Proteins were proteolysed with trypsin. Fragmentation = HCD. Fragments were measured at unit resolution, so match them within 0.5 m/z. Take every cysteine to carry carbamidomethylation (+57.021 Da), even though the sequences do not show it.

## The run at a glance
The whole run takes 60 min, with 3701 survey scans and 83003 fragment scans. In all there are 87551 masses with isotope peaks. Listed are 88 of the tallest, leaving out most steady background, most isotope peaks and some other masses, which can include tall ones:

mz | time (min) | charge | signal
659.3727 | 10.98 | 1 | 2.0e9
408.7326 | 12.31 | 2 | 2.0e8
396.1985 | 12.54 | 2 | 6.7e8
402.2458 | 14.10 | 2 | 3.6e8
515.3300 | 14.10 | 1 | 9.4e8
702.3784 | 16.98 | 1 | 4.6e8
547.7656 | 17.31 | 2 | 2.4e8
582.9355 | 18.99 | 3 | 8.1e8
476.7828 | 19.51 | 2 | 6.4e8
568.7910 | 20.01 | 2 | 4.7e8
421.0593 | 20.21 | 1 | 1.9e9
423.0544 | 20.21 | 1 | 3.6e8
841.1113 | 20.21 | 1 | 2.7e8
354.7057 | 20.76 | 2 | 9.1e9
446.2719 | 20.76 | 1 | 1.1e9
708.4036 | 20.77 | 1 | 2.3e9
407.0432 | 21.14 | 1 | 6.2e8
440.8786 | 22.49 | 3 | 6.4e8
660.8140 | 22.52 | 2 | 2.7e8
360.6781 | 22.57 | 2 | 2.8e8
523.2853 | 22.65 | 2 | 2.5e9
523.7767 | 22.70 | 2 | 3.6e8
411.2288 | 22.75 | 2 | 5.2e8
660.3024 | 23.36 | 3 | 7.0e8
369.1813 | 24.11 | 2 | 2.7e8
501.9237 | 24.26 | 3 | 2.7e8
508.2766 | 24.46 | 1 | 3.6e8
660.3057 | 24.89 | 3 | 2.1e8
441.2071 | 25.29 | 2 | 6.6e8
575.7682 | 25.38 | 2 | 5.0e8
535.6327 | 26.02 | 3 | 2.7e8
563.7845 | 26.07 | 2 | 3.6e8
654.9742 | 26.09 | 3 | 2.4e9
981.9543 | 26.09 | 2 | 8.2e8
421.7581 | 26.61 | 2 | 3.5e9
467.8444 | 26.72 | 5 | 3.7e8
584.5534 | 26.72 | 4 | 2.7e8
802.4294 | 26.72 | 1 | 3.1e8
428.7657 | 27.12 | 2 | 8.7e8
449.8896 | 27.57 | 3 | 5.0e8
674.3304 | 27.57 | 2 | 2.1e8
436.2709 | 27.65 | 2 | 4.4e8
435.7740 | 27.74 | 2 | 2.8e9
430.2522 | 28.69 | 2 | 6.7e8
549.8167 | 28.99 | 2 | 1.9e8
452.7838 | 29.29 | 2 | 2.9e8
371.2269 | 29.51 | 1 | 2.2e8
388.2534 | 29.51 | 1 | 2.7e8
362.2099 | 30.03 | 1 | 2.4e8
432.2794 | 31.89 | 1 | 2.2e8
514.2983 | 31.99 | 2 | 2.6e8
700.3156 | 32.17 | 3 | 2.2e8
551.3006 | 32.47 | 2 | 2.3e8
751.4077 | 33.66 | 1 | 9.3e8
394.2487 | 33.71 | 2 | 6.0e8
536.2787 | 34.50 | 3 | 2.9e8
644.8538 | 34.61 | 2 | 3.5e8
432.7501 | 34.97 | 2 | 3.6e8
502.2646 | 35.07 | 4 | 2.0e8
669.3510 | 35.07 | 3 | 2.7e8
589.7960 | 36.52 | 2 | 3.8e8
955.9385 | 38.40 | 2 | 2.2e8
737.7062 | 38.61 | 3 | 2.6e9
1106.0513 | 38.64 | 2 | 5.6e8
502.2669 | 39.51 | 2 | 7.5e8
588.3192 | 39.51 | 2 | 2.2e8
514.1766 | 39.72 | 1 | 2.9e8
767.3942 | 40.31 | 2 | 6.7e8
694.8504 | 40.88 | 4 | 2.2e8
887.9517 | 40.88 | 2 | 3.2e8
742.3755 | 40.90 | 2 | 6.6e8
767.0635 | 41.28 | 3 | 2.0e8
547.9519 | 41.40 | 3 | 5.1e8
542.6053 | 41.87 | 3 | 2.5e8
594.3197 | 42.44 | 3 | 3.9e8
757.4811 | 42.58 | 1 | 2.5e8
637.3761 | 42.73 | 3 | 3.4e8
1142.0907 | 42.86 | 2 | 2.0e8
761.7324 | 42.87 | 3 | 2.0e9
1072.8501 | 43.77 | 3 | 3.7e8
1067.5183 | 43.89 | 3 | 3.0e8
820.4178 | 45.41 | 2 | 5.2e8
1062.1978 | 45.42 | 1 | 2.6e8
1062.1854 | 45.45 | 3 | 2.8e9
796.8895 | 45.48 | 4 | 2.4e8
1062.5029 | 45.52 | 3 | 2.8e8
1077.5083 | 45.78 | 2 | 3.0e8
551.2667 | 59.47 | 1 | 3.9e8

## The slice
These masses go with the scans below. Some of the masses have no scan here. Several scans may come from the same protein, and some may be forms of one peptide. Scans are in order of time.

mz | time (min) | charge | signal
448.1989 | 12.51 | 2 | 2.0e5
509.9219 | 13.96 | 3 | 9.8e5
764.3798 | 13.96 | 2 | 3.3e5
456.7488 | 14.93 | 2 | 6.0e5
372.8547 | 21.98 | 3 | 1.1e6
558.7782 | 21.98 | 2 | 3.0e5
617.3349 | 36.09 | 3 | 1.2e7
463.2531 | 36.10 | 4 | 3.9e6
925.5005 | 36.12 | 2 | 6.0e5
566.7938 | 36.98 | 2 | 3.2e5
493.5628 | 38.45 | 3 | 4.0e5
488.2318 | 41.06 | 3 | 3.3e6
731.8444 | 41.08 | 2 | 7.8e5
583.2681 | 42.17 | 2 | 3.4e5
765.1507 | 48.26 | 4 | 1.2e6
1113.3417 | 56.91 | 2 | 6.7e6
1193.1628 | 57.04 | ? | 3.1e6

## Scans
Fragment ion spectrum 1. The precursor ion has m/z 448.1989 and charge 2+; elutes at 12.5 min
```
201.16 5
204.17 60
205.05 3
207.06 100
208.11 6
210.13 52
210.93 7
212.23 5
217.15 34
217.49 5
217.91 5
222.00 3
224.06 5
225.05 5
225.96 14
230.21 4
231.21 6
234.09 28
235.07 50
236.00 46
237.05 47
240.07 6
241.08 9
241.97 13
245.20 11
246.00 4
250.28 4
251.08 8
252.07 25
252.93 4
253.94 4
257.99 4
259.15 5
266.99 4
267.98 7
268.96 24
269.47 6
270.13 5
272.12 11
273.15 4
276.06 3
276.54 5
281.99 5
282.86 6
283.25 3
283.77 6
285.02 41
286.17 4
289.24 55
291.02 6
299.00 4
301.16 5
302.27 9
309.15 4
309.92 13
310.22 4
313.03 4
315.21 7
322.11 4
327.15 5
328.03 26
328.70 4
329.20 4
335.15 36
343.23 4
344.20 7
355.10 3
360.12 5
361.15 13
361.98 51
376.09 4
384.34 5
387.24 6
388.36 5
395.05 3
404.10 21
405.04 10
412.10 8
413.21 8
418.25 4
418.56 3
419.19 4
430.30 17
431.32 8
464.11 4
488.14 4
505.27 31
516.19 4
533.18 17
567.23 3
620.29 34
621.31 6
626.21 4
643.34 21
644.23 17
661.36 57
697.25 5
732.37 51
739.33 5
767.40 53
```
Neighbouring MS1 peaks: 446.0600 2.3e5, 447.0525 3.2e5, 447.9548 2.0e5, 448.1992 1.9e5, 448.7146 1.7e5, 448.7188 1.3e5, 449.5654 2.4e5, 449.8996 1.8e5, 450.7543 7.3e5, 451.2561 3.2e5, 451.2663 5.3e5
Top hit: YAQEDNR
Posterior probability: 0.95
Matched peaks:
207.06 a2+
217.15 b2-H2O+
235.07 b2+
272.12 y2-NH3+
289.24 y2+
335.15 a3+
404.10 y3+
533.18 y4+
643.34 y5-H2O+
661.36 y5+
732.37 y6+

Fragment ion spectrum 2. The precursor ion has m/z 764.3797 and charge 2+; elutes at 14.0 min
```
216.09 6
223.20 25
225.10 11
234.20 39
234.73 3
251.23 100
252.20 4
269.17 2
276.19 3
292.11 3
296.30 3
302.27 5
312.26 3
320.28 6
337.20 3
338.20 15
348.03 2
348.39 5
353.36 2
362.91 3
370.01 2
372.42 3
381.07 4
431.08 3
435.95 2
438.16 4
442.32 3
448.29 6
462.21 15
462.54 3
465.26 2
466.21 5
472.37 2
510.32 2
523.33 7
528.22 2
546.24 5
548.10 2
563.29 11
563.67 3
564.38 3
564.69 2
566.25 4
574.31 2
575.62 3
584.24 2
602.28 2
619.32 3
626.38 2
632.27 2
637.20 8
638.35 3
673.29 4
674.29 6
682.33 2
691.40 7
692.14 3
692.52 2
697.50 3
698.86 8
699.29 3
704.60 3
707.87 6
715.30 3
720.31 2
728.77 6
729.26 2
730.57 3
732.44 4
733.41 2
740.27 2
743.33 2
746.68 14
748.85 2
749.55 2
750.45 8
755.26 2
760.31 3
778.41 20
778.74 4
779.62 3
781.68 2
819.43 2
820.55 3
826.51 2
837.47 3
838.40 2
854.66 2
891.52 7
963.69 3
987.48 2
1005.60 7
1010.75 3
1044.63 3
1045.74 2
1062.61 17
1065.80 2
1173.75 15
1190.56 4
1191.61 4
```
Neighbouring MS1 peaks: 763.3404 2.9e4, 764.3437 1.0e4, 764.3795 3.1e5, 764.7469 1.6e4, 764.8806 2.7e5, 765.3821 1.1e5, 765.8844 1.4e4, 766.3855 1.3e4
Top hit: LHSQGNLSQTNNSK
Posterior probability: 0.99
Matched peaks:
223.20 a2+
234.20 y2+
251.23 b2+
320.28 b3-H2O+
338.20 b3+
348.39 y3+
448.29 b4-H2O+
462.21 y4+
466.21 b4+
523.33 b5+
563.29 y5+
619.32 b6-H2O+
691.40 y6+
732.44 b7-H2O+
750.45 b7+
778.41 y7+
819.43 b8-H2O+
820.55 b8-NH3+
837.47 b8+
838.40 b8+ iso1
891.52 y8+
1005.60 y9+
1044.63 y10-H2O+
1045.74 y10-H2O+ iso1
1062.61 y10+
1173.75 y11-NH3+
1190.56 y11+

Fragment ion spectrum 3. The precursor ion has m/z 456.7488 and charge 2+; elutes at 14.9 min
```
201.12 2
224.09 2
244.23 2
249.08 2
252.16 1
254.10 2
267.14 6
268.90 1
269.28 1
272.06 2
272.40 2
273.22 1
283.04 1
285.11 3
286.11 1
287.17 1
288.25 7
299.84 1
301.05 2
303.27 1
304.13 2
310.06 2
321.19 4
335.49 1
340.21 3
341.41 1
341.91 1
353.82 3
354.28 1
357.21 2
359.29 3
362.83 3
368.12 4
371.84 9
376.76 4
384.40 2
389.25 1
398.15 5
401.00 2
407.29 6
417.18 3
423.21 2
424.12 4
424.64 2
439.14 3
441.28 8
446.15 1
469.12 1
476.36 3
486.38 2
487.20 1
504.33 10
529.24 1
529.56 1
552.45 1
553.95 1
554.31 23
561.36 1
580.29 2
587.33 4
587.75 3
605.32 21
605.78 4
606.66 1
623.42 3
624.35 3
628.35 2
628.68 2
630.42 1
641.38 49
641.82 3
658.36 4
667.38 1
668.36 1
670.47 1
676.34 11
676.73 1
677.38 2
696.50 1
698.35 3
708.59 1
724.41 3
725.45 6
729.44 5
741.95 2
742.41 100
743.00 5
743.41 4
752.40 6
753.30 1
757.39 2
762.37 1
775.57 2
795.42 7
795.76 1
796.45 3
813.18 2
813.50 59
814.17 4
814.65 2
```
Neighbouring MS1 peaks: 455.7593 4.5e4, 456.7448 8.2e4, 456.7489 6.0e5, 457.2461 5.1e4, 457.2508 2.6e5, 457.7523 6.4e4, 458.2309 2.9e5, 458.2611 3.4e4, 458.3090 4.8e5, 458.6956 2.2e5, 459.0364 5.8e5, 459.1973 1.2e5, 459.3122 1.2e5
Top hit: VATSLREH
Posterior probability: 0.99
Matched peaks:
254.10 b3-H2O+
267.14 y2-H2O+
285.11 y2+
359.29 b4+
371.84 y6++
407.29 y7++
441.28 y3+
554.31 y4+
623.42 y5-H2O+
624.35 y5-NH3+
628.35 b6+
641.38 y5+
724.41 y6-H2O+
725.45 y6-NH3+
729.44 a7+
742.41 y6+
757.39 b7+
795.42 y7-H2O+
813.50 y7+

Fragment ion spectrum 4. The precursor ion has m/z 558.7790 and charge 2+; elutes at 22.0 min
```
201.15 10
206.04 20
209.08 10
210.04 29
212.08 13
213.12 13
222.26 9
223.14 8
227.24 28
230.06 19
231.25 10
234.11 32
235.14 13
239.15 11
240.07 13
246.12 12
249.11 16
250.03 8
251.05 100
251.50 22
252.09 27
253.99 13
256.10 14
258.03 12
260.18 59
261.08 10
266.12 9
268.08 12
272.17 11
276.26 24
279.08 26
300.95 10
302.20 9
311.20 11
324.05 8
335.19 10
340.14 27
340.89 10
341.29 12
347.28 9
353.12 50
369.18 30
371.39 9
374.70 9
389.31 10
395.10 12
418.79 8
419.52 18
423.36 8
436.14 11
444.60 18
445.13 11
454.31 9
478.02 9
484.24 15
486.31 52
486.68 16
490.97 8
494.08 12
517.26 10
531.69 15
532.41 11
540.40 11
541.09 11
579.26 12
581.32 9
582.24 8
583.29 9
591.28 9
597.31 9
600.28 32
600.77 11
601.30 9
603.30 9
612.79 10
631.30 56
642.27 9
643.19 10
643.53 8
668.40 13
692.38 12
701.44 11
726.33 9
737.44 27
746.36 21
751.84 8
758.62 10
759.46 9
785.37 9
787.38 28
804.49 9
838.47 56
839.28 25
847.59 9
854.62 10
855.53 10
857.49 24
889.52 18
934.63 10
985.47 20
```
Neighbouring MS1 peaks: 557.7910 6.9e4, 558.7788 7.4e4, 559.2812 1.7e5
Top hit: MFTHNPELK
Posterior probability: 0.99
Matched peaks:
251.05 a2+
260.18 y2+
279.08 b2+
369.18 y6++
389.31 y3+
486.31 y4+
517.26 b4+
600.28 y5+
631.30 b5+
737.44 y6+
838.47 y7+
839.28 y7+ iso1
985.47 y8+

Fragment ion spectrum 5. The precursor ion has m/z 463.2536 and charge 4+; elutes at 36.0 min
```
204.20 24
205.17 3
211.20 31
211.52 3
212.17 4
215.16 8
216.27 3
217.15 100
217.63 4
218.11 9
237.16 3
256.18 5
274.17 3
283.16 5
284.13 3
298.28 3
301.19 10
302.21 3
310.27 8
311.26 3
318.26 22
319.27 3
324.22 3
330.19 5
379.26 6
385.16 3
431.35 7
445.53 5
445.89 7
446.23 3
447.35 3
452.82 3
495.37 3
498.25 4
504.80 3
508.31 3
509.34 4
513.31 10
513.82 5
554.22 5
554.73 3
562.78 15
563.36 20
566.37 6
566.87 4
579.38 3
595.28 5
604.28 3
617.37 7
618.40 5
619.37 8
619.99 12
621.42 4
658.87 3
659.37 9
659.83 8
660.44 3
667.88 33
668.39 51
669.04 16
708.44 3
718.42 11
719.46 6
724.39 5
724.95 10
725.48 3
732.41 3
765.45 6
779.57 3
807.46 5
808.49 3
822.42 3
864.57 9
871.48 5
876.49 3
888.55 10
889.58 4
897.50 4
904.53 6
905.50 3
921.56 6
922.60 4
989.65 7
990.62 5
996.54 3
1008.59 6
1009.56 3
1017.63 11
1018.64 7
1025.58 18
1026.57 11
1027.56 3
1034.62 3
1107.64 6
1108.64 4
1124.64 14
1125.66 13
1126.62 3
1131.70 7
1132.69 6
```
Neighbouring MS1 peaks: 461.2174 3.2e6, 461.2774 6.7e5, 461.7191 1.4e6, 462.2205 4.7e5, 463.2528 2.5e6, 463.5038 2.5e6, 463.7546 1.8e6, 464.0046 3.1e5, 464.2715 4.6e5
Top hit: SVSELPIVHRDWLNGK
Posterior probability: 0.90
Matched peaks:
204.20 y2+
256.18 b3-H2O+
274.17 b3+
301.19 y3-NH3+
318.26 y3+
431.35 y4+
513.31 y8++
562.78 y9++
619.37 y10++
667.88 y11++
708.44 b7-H2O+
732.41 y6+
871.48 y7-NH3+
888.55 y7+
889.58 y7+ iso1
1025.58 y8+
1026.57 y8+ iso1
1124.64 y9+
1125.66 y9+ iso1

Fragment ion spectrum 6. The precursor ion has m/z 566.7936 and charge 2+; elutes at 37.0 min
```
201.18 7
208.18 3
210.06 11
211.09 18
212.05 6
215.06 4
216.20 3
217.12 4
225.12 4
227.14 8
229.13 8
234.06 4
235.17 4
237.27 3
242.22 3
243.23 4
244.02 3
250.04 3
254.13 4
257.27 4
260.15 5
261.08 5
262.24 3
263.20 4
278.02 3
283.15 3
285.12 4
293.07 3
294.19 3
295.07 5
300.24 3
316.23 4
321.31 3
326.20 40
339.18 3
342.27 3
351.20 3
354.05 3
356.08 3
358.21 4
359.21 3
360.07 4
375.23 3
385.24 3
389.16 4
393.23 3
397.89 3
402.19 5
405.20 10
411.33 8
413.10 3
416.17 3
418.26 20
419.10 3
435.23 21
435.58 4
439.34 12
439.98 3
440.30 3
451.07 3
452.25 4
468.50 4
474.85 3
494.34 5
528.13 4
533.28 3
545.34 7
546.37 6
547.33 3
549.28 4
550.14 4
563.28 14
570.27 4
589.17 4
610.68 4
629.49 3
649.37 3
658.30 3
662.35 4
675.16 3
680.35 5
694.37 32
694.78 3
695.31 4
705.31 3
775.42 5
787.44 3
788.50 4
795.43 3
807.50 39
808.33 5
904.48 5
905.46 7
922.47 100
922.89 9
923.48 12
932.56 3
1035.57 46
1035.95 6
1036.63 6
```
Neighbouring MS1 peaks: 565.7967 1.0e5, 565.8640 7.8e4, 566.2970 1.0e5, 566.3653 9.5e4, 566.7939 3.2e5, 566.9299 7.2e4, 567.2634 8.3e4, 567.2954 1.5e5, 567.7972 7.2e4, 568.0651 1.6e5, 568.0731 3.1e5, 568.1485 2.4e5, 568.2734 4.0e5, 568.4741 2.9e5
Top hit: PLDLMQPYR
Posterior probability: 0.99
Matched peaks:
211.09 b2+
326.20 b3+
418.26 y3-NH3+
419.10 y3-NH3+ iso1
435.23 y3+
439.34 b4+
563.28 y4+
570.27 b5+
680.35 b6-H2O+
694.37 y5+
795.43 b7+
807.50 y6+
808.33 y6+ iso1
904.48 y7-H2O+
905.46 y7-NH3+
922.47 y7+
1035.57 y8+

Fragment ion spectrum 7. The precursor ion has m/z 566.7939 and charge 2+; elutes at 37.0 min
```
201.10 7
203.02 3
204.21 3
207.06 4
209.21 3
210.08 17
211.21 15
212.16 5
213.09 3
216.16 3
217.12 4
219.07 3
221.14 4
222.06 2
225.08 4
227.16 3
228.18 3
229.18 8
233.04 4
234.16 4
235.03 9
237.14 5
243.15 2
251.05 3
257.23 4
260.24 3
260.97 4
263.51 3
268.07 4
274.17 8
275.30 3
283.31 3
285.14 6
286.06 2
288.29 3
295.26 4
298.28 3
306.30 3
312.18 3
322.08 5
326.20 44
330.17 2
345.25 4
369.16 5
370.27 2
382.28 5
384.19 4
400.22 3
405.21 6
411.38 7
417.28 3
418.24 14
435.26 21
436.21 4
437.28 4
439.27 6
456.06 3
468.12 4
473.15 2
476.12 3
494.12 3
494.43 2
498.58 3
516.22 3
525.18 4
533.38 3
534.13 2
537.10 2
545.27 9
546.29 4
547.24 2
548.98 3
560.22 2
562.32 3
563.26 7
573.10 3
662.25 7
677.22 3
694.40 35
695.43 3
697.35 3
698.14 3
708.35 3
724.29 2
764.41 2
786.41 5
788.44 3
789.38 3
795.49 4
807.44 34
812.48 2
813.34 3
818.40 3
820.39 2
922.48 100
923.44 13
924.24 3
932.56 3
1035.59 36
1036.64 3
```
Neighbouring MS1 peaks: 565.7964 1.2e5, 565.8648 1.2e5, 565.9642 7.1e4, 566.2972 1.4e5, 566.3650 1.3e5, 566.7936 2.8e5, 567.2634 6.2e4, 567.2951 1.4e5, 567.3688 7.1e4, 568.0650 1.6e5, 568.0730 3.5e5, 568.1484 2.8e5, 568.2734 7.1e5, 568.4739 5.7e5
Same precursor as scan 6 and at about the same time. Shared peaks include that scan's b4+, b7+, y3+, y4+, y5+, y6+, y7+ and y8+.
Top hit: PLDLMQPYR
Posterior probability: 0.99
Matched peaks:
211.21 b2+
298.28 a3+
326.20 b3+
417.28 y3-H2O+
418.24 y3-NH3+
435.26 y3+
436.21 y3+ iso1
439.27 b4+
545.27 y4-H2O+
563.26 y4+
694.40 y5+
695.43 y5+ iso1
795.49 b7+
807.44 y6+
922.48 y7+
923.44 y7+ iso1
1035.59 y8+
1036.64 y8+ iso1

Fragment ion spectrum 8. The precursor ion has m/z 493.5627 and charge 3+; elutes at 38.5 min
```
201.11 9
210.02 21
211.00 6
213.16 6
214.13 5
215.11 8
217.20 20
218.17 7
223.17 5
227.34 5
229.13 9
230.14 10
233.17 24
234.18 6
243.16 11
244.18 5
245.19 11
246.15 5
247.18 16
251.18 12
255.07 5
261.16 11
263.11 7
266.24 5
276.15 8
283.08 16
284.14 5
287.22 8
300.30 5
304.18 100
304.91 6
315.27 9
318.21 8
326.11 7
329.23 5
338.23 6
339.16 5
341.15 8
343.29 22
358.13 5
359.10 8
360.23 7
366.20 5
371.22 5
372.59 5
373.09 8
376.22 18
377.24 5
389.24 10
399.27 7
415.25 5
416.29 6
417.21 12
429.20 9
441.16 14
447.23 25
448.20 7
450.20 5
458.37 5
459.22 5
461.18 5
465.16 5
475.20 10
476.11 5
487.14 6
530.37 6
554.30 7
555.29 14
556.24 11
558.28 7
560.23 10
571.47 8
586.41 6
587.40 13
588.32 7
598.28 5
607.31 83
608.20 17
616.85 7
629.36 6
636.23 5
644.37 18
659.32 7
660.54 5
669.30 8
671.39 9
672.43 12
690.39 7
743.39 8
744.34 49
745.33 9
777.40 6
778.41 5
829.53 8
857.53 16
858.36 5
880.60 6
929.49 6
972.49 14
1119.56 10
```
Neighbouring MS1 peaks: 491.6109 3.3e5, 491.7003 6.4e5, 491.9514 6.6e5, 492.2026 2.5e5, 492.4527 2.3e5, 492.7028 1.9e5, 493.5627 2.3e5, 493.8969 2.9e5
Top hit: VM[Oxidation]LFDLHGMDER
Posterior probability: 0.99
Matched peaks:
229.13 b2-H2O+
247.18 b2+
304.18 y2+
429.20 y7++
560.23 y9++
607.31 y5+
608.20 y5+ iso1
616.85 y10++
690.39 y11++
744.34 y6+
745.33 y6+ iso1
857.53 y7+
858.36 y7+ iso1
929.49 b8+
972.49 y8+
1119.56 y9+

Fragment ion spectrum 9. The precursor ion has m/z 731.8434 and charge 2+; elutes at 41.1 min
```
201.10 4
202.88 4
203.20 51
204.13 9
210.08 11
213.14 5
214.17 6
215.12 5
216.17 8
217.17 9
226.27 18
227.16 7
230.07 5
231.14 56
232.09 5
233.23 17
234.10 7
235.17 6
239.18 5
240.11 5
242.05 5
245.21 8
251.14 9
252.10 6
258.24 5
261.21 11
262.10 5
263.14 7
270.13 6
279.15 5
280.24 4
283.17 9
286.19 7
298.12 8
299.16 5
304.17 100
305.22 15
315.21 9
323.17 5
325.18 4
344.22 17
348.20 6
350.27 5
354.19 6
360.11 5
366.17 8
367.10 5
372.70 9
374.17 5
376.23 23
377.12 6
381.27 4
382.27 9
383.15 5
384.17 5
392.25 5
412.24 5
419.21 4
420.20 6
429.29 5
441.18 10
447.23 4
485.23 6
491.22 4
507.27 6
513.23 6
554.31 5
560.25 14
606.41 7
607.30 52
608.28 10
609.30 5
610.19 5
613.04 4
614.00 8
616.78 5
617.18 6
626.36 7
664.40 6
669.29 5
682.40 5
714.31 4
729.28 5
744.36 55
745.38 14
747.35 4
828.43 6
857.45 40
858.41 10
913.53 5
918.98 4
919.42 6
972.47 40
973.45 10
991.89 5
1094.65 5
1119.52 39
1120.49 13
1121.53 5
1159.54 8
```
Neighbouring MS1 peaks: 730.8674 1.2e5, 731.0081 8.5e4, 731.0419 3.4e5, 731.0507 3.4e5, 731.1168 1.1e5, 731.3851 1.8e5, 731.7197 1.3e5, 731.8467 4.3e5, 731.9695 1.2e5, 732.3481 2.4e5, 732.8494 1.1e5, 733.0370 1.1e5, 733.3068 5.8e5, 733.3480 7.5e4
Against scan 8, the neutral mass is about 15.99 Da lighter. Shared peaks include that scan's y2+, y5+, y6+, y7+, y8+, y9+ and y9++. Shifted by that mass: that scan's b2+ to 231.14, b8+ to 913.53.
Top hit: VMLFDLHGMDER
Posterior probability: 0.99
Matched peaks:
203.20 a2+
213.14 b2-H2O+
231.14 b2+
286.19 y2-H2O+
304.17 y2+
344.22 b3+
372.70 y6++
419.21 y3+
491.22 b4+
560.25 y9++
606.41 b5+
607.30 y5+
608.28 y5+ iso1
744.36 y6+
745.38 y6+ iso1
828.43 a7+
857.45 y7+
858.41 y7+ iso1
913.53 b8+
972.47 y8+
973.45 y8+ iso1
1119.52 y9+
1120.49 y9+ iso1
1159.54 b10+

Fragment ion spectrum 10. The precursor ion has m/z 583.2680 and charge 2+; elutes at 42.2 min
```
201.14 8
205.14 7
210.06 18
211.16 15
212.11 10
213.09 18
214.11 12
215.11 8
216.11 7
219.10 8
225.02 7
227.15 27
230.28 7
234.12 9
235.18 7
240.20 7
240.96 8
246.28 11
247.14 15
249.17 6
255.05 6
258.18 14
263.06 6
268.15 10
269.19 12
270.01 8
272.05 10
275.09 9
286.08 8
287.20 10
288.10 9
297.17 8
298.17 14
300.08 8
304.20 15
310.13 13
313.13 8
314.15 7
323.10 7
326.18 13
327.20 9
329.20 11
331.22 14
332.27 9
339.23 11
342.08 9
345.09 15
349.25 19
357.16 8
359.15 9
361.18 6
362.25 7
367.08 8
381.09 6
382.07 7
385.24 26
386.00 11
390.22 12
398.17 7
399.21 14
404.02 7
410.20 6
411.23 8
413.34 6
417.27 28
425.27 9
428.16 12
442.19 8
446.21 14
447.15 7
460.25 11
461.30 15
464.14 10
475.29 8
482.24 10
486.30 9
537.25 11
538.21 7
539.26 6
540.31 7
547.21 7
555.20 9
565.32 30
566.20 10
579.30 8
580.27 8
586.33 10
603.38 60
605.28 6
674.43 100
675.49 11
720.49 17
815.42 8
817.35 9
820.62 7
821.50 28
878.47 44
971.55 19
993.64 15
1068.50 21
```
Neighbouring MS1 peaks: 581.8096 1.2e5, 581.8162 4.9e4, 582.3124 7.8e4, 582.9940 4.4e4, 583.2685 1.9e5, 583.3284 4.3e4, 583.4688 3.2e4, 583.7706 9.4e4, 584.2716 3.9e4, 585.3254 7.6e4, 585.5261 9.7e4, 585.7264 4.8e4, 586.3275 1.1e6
Top hit: DGDGFAWLER
Posterior probability: 0.99
Matched peaks:
287.20 y2-NH3+
288.10 b3+
304.20 y2+
345.09 b4+
411.23 y6++
417.27 y3+
586.33 y4-NH3+
603.38 y4+
674.43 y5+
675.49 y5+ iso1
821.50 y6+
878.47 y7+
993.64 y8+

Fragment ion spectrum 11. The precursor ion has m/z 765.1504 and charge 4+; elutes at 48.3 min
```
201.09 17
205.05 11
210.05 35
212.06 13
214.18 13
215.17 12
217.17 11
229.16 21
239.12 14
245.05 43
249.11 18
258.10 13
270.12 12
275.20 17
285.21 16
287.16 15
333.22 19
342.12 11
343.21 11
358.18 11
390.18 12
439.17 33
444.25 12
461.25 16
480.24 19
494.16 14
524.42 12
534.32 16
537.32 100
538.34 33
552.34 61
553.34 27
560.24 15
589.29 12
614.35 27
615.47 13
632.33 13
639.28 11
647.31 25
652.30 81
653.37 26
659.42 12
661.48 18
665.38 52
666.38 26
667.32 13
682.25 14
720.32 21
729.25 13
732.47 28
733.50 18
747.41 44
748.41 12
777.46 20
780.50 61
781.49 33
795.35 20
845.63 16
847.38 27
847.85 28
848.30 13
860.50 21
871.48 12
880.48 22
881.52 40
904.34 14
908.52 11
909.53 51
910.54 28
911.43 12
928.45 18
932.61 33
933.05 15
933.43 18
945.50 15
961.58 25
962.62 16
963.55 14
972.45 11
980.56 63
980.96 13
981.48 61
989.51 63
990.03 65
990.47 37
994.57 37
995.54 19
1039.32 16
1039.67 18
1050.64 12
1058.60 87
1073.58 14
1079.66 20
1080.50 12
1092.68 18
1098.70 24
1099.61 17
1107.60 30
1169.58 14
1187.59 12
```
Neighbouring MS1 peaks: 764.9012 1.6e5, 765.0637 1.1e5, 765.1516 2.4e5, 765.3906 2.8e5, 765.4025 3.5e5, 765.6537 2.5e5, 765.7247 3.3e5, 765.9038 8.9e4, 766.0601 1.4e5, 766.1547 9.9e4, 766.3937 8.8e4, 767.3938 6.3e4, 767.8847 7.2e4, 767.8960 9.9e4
Top hit: HTTVLLDEAVNGLNIRPDGIYIDGTFGR at M+1
Posterior probability: 0.70
Alternatives: HTTVLLDEAVN[Deamidated]GLNIRPDGIYIDGTFGR (prob. 0.10); HTTVLLDEAVNGLN[Deamidated]IRPDGIYIDGTFGR (prob. 0.05)
Matched peaks (best match):
214.18 y2-H2O+
239.12 b2+
333.22 b6++
439.17 b4+
480.24 y4+
534.32 b5-H2O+
537.32 y5+
538.34 y5+ iso1
552.34 b5+
553.34 b5+ iso1
652.30 y6+
653.37 y6+ iso1
665.38 b6+
666.38 b6+ iso1
780.50 b7+
781.49 b7+ iso1
847.38 y15++
909.53 b8+
910.54 b8+ iso1
928.45 y8+
932.61 y17++
980.56 b9+
989.51 y18++
1039.32 y19++
1079.66 b10+
1080.50 b10+ iso1
1098.70 y10+
1099.61 y10+ iso1

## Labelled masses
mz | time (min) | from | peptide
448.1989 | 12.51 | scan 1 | YAQEDNR
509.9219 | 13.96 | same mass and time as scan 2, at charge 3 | LHSQGNLSQTNNSK
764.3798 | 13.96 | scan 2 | LHSQGNLSQTNNSK
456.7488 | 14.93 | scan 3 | VATSLREH
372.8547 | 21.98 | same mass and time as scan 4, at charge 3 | MFTHNPELK
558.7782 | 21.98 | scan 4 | MFTHNPELK
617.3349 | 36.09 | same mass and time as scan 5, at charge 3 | SVSELPIVHRDWLNGK
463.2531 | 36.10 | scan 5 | SVSELPIVHRDWLNGK
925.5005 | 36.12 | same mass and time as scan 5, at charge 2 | SVSELPIVHRDWLNGK
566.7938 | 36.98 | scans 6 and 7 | PLDLMQPYR
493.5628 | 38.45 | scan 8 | VM[Oxidation]LFDLHGMDER
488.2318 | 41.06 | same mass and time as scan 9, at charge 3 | VMLFDLHGMDER
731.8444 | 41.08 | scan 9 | VMLFDLHGMDER
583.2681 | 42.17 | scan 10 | DGDGFAWLER
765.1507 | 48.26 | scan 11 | HTTVLLDEAVNGLNIRPDGIYIDGTFGR at M+1 (modification uncertain)
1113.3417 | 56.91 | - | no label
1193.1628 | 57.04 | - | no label